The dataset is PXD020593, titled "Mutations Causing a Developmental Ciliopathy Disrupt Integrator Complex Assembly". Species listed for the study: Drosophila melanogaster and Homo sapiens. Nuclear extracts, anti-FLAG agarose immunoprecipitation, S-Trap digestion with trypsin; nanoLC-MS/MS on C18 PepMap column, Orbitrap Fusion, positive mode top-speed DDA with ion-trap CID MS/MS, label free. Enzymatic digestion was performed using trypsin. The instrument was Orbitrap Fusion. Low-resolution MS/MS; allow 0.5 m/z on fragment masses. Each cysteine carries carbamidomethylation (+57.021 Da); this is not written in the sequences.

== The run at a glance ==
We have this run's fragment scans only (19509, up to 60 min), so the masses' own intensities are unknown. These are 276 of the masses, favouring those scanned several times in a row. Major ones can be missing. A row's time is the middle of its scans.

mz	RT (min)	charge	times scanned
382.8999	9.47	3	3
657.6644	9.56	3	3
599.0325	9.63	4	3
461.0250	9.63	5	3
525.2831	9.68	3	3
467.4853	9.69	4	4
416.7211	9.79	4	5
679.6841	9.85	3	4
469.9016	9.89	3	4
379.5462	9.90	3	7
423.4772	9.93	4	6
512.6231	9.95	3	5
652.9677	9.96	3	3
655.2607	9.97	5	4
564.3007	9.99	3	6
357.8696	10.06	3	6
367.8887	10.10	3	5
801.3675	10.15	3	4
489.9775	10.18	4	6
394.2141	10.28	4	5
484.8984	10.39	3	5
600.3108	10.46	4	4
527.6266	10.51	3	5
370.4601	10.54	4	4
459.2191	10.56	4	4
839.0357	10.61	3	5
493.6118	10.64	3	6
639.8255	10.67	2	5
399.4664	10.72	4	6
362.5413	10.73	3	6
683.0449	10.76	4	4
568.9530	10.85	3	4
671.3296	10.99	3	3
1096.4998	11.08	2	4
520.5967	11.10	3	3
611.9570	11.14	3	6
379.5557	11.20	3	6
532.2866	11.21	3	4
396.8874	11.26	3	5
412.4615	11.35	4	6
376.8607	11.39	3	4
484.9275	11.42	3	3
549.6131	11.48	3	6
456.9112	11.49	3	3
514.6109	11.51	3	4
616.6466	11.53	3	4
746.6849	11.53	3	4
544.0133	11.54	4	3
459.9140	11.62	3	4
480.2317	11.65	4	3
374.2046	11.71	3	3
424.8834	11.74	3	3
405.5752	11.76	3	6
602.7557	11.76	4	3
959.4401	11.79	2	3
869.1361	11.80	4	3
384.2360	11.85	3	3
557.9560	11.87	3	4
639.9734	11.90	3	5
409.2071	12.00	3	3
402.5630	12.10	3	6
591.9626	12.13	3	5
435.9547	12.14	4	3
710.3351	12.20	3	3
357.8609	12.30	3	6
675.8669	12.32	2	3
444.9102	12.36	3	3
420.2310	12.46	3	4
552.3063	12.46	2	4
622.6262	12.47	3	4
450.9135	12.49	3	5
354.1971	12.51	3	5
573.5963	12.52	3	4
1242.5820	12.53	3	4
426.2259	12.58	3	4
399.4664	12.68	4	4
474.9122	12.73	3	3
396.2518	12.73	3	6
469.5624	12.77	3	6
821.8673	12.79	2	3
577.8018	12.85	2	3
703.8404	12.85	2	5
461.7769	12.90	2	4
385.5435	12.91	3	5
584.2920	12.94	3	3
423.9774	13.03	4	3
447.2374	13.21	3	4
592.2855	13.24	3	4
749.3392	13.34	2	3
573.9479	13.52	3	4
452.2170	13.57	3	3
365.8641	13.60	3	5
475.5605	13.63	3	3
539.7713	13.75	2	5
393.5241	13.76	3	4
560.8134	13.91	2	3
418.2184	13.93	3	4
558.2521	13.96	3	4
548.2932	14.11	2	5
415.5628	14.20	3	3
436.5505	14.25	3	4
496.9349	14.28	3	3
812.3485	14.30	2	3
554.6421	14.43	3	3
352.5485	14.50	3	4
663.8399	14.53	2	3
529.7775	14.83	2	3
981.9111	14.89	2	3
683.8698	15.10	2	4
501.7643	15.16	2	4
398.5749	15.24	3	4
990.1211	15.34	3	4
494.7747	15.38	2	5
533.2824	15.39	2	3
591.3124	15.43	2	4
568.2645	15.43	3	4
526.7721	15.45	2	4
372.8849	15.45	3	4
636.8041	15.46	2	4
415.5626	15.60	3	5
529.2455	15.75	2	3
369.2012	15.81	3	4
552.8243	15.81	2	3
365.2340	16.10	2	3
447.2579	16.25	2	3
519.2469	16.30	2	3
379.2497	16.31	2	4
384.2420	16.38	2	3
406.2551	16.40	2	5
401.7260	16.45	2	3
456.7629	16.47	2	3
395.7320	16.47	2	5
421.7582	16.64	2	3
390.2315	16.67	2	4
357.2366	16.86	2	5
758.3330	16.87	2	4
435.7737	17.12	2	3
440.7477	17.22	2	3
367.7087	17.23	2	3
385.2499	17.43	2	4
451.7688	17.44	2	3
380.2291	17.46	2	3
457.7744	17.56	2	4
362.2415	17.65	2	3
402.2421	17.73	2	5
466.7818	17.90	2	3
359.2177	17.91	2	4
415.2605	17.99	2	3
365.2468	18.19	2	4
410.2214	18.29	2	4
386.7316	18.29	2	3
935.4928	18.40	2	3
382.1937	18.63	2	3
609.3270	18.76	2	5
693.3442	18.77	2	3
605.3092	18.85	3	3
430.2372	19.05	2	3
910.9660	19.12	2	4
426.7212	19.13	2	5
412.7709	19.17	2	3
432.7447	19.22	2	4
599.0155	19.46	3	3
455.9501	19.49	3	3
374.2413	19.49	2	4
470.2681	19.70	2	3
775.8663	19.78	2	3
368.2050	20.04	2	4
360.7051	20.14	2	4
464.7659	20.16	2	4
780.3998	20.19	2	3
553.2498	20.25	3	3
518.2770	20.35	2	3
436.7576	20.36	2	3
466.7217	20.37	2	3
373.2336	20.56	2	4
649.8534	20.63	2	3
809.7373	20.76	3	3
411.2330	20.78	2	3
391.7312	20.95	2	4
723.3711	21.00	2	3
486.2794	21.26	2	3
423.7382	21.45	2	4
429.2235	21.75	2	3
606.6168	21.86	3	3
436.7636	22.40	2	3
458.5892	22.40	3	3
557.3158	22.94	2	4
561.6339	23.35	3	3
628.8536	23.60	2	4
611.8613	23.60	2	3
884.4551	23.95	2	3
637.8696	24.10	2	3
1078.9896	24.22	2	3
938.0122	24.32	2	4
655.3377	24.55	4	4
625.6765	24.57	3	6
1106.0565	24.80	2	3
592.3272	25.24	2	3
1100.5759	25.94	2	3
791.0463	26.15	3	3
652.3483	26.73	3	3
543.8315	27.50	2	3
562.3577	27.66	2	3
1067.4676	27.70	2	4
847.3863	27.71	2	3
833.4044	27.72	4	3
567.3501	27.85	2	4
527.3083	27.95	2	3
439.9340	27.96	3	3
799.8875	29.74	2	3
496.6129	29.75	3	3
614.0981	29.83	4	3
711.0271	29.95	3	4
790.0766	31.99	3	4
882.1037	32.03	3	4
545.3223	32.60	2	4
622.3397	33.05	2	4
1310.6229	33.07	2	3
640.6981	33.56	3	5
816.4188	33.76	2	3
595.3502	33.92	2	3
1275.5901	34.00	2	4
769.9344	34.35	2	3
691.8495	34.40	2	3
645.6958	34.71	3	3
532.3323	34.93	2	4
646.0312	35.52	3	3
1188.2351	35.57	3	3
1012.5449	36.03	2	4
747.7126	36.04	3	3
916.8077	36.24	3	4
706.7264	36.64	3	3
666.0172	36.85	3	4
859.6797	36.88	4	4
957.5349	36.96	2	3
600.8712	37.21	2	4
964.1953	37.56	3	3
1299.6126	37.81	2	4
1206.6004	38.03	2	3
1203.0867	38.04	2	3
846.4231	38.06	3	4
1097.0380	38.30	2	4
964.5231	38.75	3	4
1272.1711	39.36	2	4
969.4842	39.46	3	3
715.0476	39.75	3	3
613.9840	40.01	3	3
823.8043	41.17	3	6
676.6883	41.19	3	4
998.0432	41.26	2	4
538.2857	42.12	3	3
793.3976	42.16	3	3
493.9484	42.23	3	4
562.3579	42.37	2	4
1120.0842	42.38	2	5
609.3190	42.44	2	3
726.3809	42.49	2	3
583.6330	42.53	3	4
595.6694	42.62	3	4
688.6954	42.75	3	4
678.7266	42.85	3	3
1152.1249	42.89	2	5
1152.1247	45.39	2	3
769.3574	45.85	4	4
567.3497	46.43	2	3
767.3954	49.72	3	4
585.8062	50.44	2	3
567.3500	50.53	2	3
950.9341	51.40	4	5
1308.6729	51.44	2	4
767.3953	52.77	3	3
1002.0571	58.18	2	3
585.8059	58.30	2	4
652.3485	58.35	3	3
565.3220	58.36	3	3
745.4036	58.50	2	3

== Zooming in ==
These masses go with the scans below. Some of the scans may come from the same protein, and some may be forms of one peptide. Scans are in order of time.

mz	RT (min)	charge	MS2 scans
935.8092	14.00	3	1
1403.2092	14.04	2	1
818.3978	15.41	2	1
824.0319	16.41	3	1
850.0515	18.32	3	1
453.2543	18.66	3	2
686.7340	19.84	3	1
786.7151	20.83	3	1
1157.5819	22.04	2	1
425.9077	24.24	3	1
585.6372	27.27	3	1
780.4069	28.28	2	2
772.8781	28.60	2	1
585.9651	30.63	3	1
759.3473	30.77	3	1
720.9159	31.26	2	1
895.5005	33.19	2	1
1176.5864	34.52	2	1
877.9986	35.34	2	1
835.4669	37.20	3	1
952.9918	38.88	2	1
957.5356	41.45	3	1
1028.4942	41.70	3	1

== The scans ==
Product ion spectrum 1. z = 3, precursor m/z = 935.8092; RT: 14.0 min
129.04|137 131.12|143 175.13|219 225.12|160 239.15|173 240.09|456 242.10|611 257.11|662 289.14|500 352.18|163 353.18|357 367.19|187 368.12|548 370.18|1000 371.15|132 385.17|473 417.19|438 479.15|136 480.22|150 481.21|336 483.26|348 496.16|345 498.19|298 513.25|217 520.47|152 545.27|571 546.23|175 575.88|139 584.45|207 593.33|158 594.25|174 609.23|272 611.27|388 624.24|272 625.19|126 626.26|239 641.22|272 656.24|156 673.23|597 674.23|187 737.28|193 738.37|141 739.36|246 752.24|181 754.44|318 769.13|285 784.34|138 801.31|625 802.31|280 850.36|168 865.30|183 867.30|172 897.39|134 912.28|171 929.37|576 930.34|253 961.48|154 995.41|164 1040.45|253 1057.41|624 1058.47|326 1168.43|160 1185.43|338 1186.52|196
Rank 1: LQQLQQQQQQQQLQQQQQQQNR
Conf.: firm
Competing matches: none
What each peak is: 175.13 y(1), 289.14 y(2), 417.19 y(3), 545.27 y(4), 673.23 y(5), 801.31 y(6), 929.37 y(7), 1057.41 y(8), 1185.43 y(9), 242.10 b(2), 370.18 b(3), 483.26 b(4), 611.27 b(5), 739.36 b(6), 867.30 b(7), 995.41 b(8), 754.44 b(12)^2, 656.24 y(5)-NH3, 784.34 y(6)-NH3, 1040.45 y(8)-NH3, 352.18 b(3)-H2O, 594.25 b(5)-NH3, 850.36 b(7)-NH3, 593.33 b(5)-H2O or y(9)^2, 371.15 b(3) iso1, 546.23 y(4) iso1, 674.23 y(5) iso1, 802.31 y(6) iso1, 930.34 y(7) iso1, 1058.47 y(8) iso1, 1186.52 y(9) iso1

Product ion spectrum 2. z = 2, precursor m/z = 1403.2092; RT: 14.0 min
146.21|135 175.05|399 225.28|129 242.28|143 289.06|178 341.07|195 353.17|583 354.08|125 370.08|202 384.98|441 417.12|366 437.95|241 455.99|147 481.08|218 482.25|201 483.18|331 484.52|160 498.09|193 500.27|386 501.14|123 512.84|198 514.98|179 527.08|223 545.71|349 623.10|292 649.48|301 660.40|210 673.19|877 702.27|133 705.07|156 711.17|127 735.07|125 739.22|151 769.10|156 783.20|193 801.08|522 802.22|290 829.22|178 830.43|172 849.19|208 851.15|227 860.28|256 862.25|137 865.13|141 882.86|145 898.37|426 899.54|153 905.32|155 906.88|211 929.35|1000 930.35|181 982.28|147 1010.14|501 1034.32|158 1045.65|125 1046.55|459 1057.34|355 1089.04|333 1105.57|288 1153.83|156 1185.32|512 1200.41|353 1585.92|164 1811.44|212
The same neutral mass as scan 1, in a different charge state and at about the same time. Recurring here: that scan's b(6), y(1), y(2), y(3), y(5), y(7), y(8) and y(9).
Rank 1: LQQLQQQQQQQQLQQQQQQQNR
Conf.: firm
Competing matches: none
What each peak is: 175.05 y(1), 289.06 y(2), 417.12 y(3), 673.19 y(5), 929.35 y(7), 1057.34 y(8), 1185.32 y(9), 370.08 b(3), 483.18 b(4), 739.22 b(6), 527.08 y(4)-H2O, 783.20 y(6)-H2O, 353.17 b(3)-NH3, 1105.57 b(9)-H2O, 354.08 b(3)-NH3 iso1, 930.35 y(7) iso1

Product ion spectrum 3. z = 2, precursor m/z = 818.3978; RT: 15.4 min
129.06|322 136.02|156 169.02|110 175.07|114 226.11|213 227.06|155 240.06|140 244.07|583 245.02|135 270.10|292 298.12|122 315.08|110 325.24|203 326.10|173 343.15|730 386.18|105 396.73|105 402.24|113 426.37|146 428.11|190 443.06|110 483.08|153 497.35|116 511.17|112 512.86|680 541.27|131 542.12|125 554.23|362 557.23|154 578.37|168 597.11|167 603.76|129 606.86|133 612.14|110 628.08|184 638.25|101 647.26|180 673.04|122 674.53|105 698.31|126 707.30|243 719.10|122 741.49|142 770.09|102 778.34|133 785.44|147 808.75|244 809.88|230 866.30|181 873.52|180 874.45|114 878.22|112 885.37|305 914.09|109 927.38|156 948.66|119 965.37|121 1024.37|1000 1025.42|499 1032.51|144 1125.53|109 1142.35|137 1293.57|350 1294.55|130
Rank 1: QDVPATPPSDAEPSPK
Conf.: firm
Competing matches: none
What each peak is: 428.11 y(4), 557.23 y(5), 628.08 y(6), 927.38 y(9), 1024.37 y(10), 512.86 y(10)^2, 1125.53 y(11), 1293.57 y(13), 647.26 y(13)^2, 343.15 b(3), 511.17 b(5), 612.14 b(6), 129.06 y(1)-H2O, 554.23 y(11)-H2O^2, 315.08 a(3), 483.08 a(5), 226.11 b(2)-H2O or y(2)-H2O, 244.07 y(2) or b(2), 1025.42 y(10) iso1, 1294.55 y(13) iso1

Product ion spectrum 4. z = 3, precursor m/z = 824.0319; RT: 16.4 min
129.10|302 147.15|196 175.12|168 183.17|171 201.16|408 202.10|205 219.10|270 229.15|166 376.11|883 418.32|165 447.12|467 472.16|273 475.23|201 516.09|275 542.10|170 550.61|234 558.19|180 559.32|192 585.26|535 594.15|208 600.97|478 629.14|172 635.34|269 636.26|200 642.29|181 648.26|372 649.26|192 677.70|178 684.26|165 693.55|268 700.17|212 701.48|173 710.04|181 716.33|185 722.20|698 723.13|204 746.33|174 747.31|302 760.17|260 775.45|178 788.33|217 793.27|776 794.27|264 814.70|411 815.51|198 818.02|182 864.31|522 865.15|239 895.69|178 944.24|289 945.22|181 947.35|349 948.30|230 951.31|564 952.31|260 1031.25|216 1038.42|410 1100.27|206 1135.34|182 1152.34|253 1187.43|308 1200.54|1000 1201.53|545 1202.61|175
Rank 1: AEFGHSDEASSSLNSSAASCGSLAK
Conf.: firm
Competing matches: none
What each peak is: 147.15 y(1), 475.23 y(5), 635.34 y(6), 722.20 y(7), 793.27 y(8), 864.31 y(9), 951.31 y(10), 1038.42 y(11), 1152.34 y(12), 542.10 b(5), 629.14 b(6), 944.24 b(9), 1031.25 b(10), 516.09 b(10)^2, 760.17 b(15)^2, 129.10 y(1)-H2O, 1100.27 b(11)-H2O, 594.15 b(12)-H2O^2, 818.02 p-H2O^3, 723.13 y(7) iso1, 794.27 y(8) iso1, 865.15 y(9) iso1, 945.22 b(9) iso1, 952.31 y(10) iso1

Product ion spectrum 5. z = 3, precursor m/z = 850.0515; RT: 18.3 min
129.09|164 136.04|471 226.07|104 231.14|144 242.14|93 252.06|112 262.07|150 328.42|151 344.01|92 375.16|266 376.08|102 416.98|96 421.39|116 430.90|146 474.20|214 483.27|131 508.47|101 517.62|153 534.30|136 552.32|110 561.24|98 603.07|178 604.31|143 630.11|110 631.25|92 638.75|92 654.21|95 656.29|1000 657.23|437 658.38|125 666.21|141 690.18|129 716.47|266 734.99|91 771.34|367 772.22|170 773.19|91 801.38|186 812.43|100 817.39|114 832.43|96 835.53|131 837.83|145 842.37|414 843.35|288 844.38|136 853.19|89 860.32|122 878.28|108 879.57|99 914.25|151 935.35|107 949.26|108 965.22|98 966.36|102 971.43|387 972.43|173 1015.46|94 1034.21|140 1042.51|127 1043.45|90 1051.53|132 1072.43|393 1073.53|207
Rank 1: HNSYTSSTSSSSSYTEADPAILSR
Conf.: firm
Competing matches: none
What each peak is: 262.07 y(2), 375.16 y(3), 656.29 y(6), 771.34 y(7), 842.37 y(8), 971.43 y(9), 1072.43 y(10), 252.06 b(2), 603.07 b(5), 690.18 b(6), 878.28 b(8), 965.22 b(9), 483.27 b(9)^2, 136.04 imm(Y), 772.22 y(7) iso1, 843.35 y(8) iso1, 972.43 y(9) iso1, 1073.53 y(10) iso1

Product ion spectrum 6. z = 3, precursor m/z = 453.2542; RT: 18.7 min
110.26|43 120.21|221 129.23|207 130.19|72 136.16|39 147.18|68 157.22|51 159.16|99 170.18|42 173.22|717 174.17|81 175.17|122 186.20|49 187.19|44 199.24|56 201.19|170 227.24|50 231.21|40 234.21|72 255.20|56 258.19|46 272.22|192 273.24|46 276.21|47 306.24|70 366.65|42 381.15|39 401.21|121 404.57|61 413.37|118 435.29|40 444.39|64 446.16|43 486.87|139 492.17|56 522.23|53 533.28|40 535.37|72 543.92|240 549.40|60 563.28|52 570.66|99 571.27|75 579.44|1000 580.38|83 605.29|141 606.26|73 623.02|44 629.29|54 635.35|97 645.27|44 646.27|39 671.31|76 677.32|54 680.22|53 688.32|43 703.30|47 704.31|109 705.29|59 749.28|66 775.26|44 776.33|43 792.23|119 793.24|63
Rank 1: SLANFHFLRPR
Conf.: firm
Competing matches: none
What each peak is: 175.17 y(1), 413.37 y(6)^2, 486.87 y(7)^2, 579.44 y(9)^2, 201.19 b(2), 533.28 b(5), 173.22 a(2), 272.22 y(2) or b(3), 543.92 y(8)^2 or b(9)^2, 110.26 imm(H), 120.21 imm(F)

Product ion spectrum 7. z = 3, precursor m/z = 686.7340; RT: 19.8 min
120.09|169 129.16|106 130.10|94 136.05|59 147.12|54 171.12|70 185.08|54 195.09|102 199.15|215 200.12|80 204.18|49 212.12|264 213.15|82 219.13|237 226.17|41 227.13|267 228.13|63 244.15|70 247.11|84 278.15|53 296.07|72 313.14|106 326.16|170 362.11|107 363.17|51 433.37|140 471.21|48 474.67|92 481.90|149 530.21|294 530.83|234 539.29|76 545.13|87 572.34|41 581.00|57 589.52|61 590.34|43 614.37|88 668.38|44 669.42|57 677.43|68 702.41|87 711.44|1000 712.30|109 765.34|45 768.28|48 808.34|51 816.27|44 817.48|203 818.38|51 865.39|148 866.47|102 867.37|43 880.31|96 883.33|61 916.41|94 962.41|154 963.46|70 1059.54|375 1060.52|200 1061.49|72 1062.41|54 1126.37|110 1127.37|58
Rank 1: LIVVPDPPHANRPLPPTPK
Conf.: good
Competing matches: none
What each peak is: 147.12 y(1), 244.15 y(2), 539.29 y(5), 614.37 y(11)^2, 711.44 y(13)^2, 474.67 y(13)^3, 817.48 y(15)^2, 916.41 y(17)^2, 227.13 b(2), 326.16 b(3), 129.16 y(1)-H2O, 226.17 y(2)-H2O, 702.41 y(13)-H2O^2, 199.15 a(2)

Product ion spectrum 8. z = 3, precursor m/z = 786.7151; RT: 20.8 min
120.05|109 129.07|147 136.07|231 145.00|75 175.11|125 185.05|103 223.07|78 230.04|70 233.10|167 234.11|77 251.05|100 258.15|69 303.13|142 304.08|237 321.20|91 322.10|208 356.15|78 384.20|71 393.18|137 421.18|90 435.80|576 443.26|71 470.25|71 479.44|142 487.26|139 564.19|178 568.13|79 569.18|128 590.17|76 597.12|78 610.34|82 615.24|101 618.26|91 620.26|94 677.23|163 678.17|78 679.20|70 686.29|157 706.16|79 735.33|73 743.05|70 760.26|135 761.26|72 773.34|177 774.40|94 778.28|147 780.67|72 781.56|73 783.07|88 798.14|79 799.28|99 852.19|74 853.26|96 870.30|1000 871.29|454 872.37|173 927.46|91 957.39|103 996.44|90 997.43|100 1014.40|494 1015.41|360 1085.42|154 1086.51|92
Rank 1: YSAVFSGASASGSTAGSPSAQALQR
Conf.: firm
Competing matches: none
What each peak is: 175.11 y(1), 303.13 y(2), 487.26 y(4), 615.24 y(5), 686.29 y(6), 773.34 y(7), 957.39 y(9), 479.44 y(9)^2, 1014.40 y(10), 251.05 b(2), 322.10 b(3), 421.18 b(4), 568.13 b(5), 996.44 y(10)-H2O, 997.43 y(10)-NH3, 233.10 b(2)-H2O, 304.08 b(3)-H2O, 927.46 b(21)-H2O^2, 223.07 a(2), 393.18 a(4), 435.80 y(8)^2 or b(9)^2, 870.30 b(9) or y(8), 1085.42 b(12) or y(11), 780.67 p-H2O^3, 120.05 imm(F), 136.07 imm(Y), 774.40 y(7) iso1, 1015.41 y(10) iso1

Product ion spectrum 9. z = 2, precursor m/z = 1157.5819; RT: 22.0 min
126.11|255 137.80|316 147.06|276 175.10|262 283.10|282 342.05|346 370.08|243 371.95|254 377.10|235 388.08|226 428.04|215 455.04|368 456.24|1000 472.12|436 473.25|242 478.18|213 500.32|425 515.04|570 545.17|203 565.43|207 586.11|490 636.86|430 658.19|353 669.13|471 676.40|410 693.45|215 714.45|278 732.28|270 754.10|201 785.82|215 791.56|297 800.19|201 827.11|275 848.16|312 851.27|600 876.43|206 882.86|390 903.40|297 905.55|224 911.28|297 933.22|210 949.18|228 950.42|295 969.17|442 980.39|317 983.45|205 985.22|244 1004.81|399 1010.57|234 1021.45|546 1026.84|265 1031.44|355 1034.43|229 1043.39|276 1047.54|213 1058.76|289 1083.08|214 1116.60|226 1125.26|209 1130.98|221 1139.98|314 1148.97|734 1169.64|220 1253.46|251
Rank 1: MTGATAAGATTTTSSTGAVGYPVLK
Conf.: good
Competing matches: none
What each peak is: 147.06 y(1), 456.24 y(4), 676.40 y(6), 903.40 y(9), 1004.81 y(10), 732.28 b(9), 586.11 b(7)-H2O, 714.45 b(9)-H2O, 1148.97 p-H2O^2

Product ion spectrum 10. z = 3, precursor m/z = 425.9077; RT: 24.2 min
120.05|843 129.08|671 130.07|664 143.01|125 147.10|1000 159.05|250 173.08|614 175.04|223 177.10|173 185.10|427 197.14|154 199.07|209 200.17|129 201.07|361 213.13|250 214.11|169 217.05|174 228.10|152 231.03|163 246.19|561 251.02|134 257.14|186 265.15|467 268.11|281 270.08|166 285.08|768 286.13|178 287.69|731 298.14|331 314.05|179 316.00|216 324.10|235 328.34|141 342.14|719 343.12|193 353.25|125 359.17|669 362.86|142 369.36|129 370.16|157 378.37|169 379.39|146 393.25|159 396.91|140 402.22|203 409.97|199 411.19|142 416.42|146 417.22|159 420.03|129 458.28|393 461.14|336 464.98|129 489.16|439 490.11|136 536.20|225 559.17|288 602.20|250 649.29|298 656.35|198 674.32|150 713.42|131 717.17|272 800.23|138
Rank 1: FHGFIDTVLVK
Conf.: firm
Competing matches: none
What each peak is: 147.10 y(1), 246.19 y(2), 359.17 y(3), 458.28 y(4), 674.32 y(6), 285.08 b(2), 143.01 b(2)^2, 342.14 b(3), 489.16 b(4), 602.20 b(5), 129.08 y(1)-H2O, 228.10 y(2)-H2O, 324.10 b(3)-H2O, 420.03 p-H2O^3, 120.05 imm(F), 490.11 b(4) iso1

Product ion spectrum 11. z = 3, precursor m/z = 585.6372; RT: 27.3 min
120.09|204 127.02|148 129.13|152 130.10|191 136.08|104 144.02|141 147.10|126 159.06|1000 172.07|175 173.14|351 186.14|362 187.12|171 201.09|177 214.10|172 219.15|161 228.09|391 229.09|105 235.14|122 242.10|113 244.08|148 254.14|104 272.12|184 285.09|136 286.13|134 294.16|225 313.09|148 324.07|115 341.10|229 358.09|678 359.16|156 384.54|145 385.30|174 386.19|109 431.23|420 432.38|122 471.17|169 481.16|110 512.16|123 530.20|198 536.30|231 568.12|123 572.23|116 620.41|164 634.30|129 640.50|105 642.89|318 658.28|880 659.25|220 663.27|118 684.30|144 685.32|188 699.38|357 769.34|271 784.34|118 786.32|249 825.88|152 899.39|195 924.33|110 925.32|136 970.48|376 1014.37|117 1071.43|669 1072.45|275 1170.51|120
Rank 1: NGWINVGDLQGAVHFK
Conf.: firm
Competing matches: none
What each peak is: 147.10 y(1), 294.16 y(2), 431.23 y(3), 530.20 y(4), 658.28 y(6), 786.32 y(7), 899.39 y(8), 1014.37 y(9), 1071.43 y(10), 536.30 y(10)^2, 1170.51 y(11), 642.89 y(12)^2, 699.38 y(13)^2, 172.07 b(2), 358.09 b(3), 471.17 b(4), 684.30 b(6), 663.27 b(13)^2, 769.34 y(7)-NH3, 144.02 a(2), 120.09 imm(F), 159.06 imm(W), 359.16 b(3) iso1, 432.38 y(3) iso1, 659.25 y(6) iso1, 1072.45 y(10) iso1

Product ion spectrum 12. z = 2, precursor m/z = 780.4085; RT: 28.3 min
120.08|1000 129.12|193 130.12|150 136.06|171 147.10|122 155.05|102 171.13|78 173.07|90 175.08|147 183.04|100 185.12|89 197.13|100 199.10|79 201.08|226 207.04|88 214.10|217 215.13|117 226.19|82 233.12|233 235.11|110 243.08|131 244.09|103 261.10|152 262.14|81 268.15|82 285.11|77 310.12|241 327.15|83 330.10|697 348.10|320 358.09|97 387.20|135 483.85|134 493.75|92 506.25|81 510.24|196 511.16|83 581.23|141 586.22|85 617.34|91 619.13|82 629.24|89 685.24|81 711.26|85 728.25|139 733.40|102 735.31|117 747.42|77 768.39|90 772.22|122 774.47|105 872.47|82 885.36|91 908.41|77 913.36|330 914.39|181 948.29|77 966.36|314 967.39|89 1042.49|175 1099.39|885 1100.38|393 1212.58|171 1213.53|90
Rank 1: LSFLGEGQFATVYK
Conf.: firm
Competing matches: none
What each peak is: 147.10 y(1), 310.12 y(2), 510.24 y(4), 581.23 y(5), 728.25 y(6), 913.36 y(8), 1042.49 y(9), 1099.39 y(10), 1212.58 y(11), 201.08 b(2), 348.10 b(3), 129.12 y(1)-H2O, 711.26 y(6)-NH3, 183.04 b(2)-H2O, 330.10 b(3)-H2O, 629.24 b(6)-H2O, 173.07 a(2), 120.08 imm(F), 136.06 imm(Y), 511.16 y(4) iso1, 914.39 y(8) iso1, 1100.38 y(10) iso1, 1213.53 y(11) iso1

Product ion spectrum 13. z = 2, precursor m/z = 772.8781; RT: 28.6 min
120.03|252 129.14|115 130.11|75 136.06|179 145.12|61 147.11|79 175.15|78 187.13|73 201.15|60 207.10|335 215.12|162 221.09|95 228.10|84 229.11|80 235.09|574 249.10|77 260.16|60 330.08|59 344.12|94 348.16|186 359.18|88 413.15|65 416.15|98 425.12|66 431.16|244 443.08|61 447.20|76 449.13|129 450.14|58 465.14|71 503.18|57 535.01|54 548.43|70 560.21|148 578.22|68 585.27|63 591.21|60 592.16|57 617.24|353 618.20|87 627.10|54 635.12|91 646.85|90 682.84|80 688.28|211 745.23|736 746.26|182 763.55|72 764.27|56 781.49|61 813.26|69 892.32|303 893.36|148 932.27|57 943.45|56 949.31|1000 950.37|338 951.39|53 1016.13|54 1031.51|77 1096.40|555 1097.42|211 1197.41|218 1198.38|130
Rank 1: SFLTFGFGAGGSGPSR
Conf.: firm
Competing matches: none
What each peak is: 175.15 y(1), 359.18 y(3), 416.15 y(4), 503.18 y(5), 560.21 y(6), 617.24 y(7), 688.28 y(8), 745.23 y(9), 892.32 y(10), 949.31 y(11), 1096.40 y(12), 1197.41 y(13), 235.09 b(2), 348.16 b(3), 449.13 b(4), 932.27 y(11)-NH3, 646.85 y(14)-H2O^2, 330.08 b(3)-H2O, 431.16 b(4)-H2O, 578.22 b(5)-H2O, 635.12 b(6)-H2O, 207.10 a(2), 120.03 imm(F), 618.20 y(7) iso1, 746.26 y(9) iso1, 893.36 y(10) iso1, 950.37 y(11) iso1, 1097.42 y(12) iso1, 1198.38 y(13) iso1

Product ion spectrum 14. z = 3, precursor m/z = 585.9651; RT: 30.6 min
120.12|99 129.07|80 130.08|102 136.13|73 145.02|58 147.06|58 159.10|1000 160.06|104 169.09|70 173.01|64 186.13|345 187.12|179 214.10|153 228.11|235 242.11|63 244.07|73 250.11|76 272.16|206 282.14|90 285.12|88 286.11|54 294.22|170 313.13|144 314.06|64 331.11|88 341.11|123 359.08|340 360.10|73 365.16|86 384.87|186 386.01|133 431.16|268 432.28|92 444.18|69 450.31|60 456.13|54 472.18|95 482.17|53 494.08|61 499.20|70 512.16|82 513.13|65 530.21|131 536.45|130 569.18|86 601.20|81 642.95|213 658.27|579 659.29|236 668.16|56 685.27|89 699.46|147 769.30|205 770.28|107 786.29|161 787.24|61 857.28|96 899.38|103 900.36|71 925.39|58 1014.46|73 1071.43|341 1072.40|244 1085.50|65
Compared with scan 11, this peptide measures about 0.98 Da heavier. Recurring here: that scan's y(6), y(7), y(8), y(9), y(10), y(10)^2, y(12)^2 and y(13)^2.
Rank 1: N[Deamidated]GWINVGDLQGAVHFK
Conf.: firm
Competing matches: none
What each peak is: 147.06 y(1), 294.22 y(2), 431.16 y(3), 530.21 y(4), 601.20 y(5), 658.27 y(6), 786.29 y(7), 899.38 y(8), 450.31 y(8)^2, 1014.46 y(9), 1071.43 y(10), 536.45 y(10)^2, 642.95 y(12)^2, 699.46 y(13)^2, 173.01 b(2), 359.08 b(3), 472.18 b(4), 685.27 b(6), 857.28 b(8), 129.07 y(1)-H2O, 130.08 y(1)-NH3, 512.16 y(4)-H2O, 769.30 y(7)-NH3, 341.11 b(3)-H2O, 668.16 b(6)-NH3, 145.02 a(2), 331.11 a(3), 444.18 a(4), 569.18 b(5)-NH3 or b(11)-H2O^2, 120.12 imm(F), 159.10 imm(W), 360.10 b(3) iso1, 432.28 y(3) iso1, 659.29 y(6) iso1, 770.28 y(7)-NH3 iso1, 787.24 y(7) iso1, 900.36 y(8) iso1, 1072.40 y(10) iso1

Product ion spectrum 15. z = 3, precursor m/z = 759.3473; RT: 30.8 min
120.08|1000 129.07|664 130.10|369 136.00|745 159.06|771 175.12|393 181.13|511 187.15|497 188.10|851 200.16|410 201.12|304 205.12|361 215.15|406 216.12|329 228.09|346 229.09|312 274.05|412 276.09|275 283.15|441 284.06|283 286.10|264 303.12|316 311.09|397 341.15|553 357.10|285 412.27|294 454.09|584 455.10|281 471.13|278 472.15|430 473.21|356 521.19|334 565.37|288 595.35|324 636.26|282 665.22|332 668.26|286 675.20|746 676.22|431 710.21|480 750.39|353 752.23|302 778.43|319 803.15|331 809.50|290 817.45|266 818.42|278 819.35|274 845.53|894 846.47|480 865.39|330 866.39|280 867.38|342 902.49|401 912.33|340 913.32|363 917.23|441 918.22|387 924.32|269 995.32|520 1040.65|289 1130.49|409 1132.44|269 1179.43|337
Rank 1: GASSCQIYFMTLNKPGMANW
Conf.: good
Competing matches: none
What each peak is: 205.12 y(1), 521.19 y(4), 675.20 y(6), 803.15 y(7), 917.23 y(8), 129.07 b(2), 303.12 b(4), 867.38 b(8), 188.10 a(3), 120.08 imm(F), 136.00 imm(Y), 159.06 imm(W), 676.22 y(6) iso1

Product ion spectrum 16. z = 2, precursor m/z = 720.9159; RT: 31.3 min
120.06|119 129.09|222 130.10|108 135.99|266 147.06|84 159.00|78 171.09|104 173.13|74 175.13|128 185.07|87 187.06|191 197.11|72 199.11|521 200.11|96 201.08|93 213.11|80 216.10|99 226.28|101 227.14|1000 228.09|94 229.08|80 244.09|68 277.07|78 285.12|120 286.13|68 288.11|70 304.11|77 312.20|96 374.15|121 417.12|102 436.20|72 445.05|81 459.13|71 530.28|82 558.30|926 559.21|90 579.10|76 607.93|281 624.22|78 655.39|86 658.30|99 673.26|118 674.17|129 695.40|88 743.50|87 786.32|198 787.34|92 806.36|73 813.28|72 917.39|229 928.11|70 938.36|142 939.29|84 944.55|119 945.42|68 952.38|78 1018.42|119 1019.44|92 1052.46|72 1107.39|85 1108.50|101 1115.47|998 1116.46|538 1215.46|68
Rank 1: LLVPTMQQLLER
Conf.: firm
Competing matches: none
What each peak is: 175.13 y(1), 304.11 y(2), 417.12 y(3), 530.28 y(4), 658.30 y(5), 786.32 y(6), 917.39 y(7), 459.13 y(7)^2, 1018.42 y(8), 1115.47 y(9), 558.30 y(9)^2, 607.93 y(10)^2, 227.14 b(2), 199.11 a(2), 655.39 b(6) or y(11)-H2O^2, 787.34 y(6) iso1, 1019.44 y(8) iso1, 1116.46 y(9) iso1

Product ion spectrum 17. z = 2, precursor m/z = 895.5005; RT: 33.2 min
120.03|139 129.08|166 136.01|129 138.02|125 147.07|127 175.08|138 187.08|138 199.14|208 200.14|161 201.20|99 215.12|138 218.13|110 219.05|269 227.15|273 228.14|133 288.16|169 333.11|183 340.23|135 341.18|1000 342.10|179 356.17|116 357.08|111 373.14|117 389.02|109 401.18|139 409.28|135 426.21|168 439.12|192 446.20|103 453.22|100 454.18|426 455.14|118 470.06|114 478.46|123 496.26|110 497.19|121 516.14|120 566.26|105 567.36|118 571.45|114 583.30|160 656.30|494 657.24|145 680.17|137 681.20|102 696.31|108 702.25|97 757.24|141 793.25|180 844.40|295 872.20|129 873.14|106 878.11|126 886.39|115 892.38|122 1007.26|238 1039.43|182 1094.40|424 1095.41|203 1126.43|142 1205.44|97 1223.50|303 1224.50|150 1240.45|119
Rank 1: ILNLLESYSTPLIDAK
Conf.: firm
Competing matches: none
What each peak is: 147.07 y(1), 218.13 y(2), 333.11 y(3), 446.20 y(4), 656.30 y(6), 757.24 y(7), 844.40 y(8), 1094.40 y(10), 1223.50 y(11), 227.15 b(2), 341.18 b(3), 454.18 b(4), 567.36 b(5), 696.31 b(6), 129.08 y(1)-H2O, 199.14 a(2), 426.21 a(4), 886.39 p-H2O^2, 136.01 imm(Y), 455.14 b(4) iso1, 657.24 y(6) iso1, 1095.41 y(10) iso1, 1224.50 y(11) iso1

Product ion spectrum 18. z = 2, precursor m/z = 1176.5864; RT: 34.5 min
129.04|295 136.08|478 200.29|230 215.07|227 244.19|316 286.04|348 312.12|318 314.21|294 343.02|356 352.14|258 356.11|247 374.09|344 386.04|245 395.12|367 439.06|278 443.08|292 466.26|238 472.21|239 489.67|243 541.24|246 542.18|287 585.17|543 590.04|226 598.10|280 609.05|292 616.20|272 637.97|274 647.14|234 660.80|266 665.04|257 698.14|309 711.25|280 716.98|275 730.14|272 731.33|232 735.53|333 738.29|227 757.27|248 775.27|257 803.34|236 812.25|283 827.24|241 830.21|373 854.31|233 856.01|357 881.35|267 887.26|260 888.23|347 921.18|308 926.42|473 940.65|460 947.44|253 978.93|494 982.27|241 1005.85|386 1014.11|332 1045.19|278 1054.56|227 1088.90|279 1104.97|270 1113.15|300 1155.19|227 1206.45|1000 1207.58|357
Rank 1: SLIECVETDVPIDLGLGSGSYK
Conf.: good
Competing matches: none
What each peak is: 541.24 y(5), 598.10 y(6), 711.25 y(7), 881.35 y(9), 1206.45 y(12), 314.21 b(3), 443.08 b(4), 129.04 y(1)-H2O, 585.17 b(5)-H2O, 286.04 a(3), 803.34 a(7), 136.08 imm(Y), 1207.58 y(12) iso1

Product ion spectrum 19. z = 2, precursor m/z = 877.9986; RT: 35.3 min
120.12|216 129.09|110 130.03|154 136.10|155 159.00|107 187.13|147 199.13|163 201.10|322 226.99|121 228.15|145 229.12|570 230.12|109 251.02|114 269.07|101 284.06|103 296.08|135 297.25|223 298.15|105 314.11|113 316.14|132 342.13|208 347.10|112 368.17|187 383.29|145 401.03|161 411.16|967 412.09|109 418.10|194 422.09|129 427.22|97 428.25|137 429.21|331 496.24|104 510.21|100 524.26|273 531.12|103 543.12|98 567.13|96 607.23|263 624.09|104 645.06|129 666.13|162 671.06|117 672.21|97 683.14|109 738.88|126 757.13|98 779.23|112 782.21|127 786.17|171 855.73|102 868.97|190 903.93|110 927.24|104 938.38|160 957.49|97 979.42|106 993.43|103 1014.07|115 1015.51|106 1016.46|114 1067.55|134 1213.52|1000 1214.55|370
Rank 1: DLLSLPTGNSLLLAAEK
Conf.: firm
Competing matches: none
What each peak is: 347.10 y(3), 418.10 y(4), 531.12 y(5), 1015.51 y(10), 1213.52 y(12), 229.12 b(2), 342.13 b(3), 429.21 b(4), 129.09 y(1)-H2O, 130.03 y(1)-NH3, 411.16 b(4)-H2O, 524.26 b(5)-H2O, 201.10 a(2), 314.11 a(3), 401.03 a(4) or y(4)-NH3, 868.97 p-H2O^2, 412.09 b(4)-H2O iso1, 1214.55 y(12) iso1

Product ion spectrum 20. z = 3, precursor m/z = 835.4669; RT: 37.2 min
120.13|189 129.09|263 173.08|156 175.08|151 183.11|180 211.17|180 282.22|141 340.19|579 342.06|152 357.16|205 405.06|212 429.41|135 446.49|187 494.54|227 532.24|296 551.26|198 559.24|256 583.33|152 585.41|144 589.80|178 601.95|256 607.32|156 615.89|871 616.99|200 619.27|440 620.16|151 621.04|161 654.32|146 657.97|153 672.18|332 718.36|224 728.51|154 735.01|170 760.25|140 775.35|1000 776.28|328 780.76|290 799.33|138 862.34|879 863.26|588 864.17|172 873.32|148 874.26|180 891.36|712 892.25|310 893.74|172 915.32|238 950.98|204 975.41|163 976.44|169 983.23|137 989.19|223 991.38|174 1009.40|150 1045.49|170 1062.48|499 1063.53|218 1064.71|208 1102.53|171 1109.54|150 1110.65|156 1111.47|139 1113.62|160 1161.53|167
Rank 1: QLHGLNDLPLEIVSISGVSPIFR
Conf.: firm
Competing matches: none
What each peak is: 175.08 y(1), 532.24 y(4), 619.27 y(5), 718.36 y(6), 775.35 y(7), 862.34 y(8), 975.41 y(9), 1062.48 y(10), 1161.53 y(11), 891.36 b(8), 551.26 b(10)^2, 615.89 b(11)^2, 672.18 b(12)^2, 1045.49 y(10)-NH3, 760.25 b(7)-H2O, 873.32 b(8)-H2O, 120.13 imm(F), 620.16 y(5) iso1, 776.28 y(7) iso1, 863.26 y(8) iso1, 892.25 b(8) iso1

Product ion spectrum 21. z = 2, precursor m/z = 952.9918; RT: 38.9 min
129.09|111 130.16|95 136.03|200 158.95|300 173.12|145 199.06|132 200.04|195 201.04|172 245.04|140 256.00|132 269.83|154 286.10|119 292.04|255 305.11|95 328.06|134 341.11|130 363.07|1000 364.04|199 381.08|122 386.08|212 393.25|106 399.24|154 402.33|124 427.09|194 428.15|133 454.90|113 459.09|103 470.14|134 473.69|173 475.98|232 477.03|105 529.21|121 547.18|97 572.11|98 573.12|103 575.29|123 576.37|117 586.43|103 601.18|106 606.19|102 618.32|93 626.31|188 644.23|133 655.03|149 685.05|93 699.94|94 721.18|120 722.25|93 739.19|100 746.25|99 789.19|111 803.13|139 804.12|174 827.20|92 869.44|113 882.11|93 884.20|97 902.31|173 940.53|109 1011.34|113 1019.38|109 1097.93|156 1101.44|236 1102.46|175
Rank 1: YQALPTEVAQWAQSSLI
Conf.: firm
Competing matches: none
What each peak is: 245.04 y(2), 547.18 y(5), 618.32 y(6), 1102.46 y(10), 292.04 b(2), 363.07 b(3), 475.98 b(4), 573.12 b(5), 803.13 b(7), 902.31 b(8), 1101.44 b(10), 529.21 y(5)-H2O, 601.18 y(6)-NH3, 459.09 b(4)-NH3, 158.95 imm(W), 364.04 b(3) iso1

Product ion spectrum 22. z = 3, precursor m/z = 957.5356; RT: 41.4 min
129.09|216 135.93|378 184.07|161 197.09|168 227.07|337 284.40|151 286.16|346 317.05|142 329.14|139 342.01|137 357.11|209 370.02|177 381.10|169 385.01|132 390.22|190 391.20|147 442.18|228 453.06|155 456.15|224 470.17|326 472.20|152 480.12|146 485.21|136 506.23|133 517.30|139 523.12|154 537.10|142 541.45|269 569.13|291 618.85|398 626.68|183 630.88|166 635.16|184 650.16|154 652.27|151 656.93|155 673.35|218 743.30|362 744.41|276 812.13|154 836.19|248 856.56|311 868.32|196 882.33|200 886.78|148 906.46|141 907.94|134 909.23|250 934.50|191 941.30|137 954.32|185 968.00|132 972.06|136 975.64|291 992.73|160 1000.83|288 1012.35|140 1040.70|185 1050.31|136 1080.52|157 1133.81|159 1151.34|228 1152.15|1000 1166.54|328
Rank 1: no confident match

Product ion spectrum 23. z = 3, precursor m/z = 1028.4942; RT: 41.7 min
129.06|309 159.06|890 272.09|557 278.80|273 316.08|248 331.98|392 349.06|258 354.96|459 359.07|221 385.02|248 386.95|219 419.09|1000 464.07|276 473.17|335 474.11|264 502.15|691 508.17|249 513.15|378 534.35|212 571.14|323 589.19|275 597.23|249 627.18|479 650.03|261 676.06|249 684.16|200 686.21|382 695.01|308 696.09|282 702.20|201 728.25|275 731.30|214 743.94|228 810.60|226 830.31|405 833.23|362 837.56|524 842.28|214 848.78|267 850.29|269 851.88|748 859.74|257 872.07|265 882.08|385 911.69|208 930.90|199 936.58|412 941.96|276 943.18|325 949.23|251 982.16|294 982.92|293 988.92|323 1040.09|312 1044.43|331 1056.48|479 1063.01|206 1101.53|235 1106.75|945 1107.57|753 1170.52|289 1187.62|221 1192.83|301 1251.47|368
Rank 1: SDLWSLGITALEMAESQPPLCDLHPM[Oxidation]R
Conf.: good
Competing matches: none
What each peak is: 419.09 y(3), 278.80 y(4)^2, 1251.47 y(10), 1056.48 y(18)^2, 1106.75 y(19)^2, 316.08 b(3), 502.15 b(4), 589.19 b(5), 702.20 b(6), 1044.43 b(10), 571.14 b(5)-H2O, 684.16 b(6)-H2O, 731.30 a(7), 159.06 imm(W)

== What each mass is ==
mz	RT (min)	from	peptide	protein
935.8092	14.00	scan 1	LQQLQQQQQQQQLQQQQQQQNR	msn
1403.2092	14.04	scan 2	LQQLQQQQQQQQLQQQQQQQNR	msn
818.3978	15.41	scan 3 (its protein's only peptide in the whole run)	QDVPATPPSDAEPSPK	GH09339p (Q9VFB9) (rests on one peptide)
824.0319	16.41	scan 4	AEFGHSDEASSSLNSSAASCGSLAK	Slbp
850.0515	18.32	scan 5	HNSYTSSTSSSSSYTEADPAILSR	Slbp
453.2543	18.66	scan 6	SLANFHFLRPR	msn
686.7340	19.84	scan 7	LIVVPDPPHANRPLPPTPK	msn
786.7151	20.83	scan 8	YSAVFSGASASGSTAGSPSAQALQR	msn
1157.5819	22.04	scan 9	MTGATAAGATTTTSSTGAVGYPVLK	Camp
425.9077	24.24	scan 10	FHGFIDTVLVK	msn
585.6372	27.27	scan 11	NGWINVGDLQGAVHFK	msn
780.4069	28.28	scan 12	LSFLGEGQFATVYK	Cdk7
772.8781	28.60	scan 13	SFLTFGFGAGGSGPSR	msn
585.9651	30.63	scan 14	N[Deamidated]GWINVGDLQGAVHFK	msn
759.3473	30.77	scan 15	GASSCQIYFMTLNKPGMANW	msn
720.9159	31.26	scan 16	LLVPTMQQLLER	Nup153
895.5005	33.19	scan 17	ILNLLESYSTPLIDAK	Nup153
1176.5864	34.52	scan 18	SLIECVETDVPIDLGLGSGSYK	Camp
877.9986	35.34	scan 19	DLLSLPTGNSLLLAAEK	Orc4
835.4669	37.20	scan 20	QLHGLNDLPLEIVSISGVSPIFR	Mat89Ba
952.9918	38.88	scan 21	YQALPTEVAQWAQSSLI	Orc4
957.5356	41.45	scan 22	unassigned	-
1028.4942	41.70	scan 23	SDLWSLGITALEMAESQPPLCDLHPM[Oxidation]R	msn

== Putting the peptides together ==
- Scans 1, 2, 6, 7, 8, 10, 11, 13, 14, 15 and 23: 9 peptides of non-specific serine/threonine protein kinase (msn, Q9W002, Drosophila melanogaster). These scans cover residues 221-247, 269-279, 461-479, 825-849, 911-921, 941-962, 1142-1157, 1277-1292 and 1485-1504 of its 1504 residues.
- Scans 4 and 5: 2 peptides of Histone RNA hairpin-binding protein (Slbp, Q9VAN6, Drosophila melanogaster). These scans cover residues 45-69 and 174-197 of its 276 residues.
- Scans 9 and 18: 2 peptides of Cathelicidin-like antimicrobial protein, isoform A (Camp, Q8MRA9, Drosophila melanogaster). These scans cover residues 77-101 and 322-343 of its 518 residues.
- Scans 16 and 17: 2 peptides of Nuclear pore complex protein Nup153 (Nup153, Q9VXE6, Drosophila melanogaster). These scans cover residues 610-625 and 676-687 of its 1883 residues.
- Scans 19 and 21: 2 peptides of Origin recognition complex subunit 4 (Orc4, Q9W102, Drosophila melanogaster). These scans cover residues 221-237 and 443-459 of its 459 residues.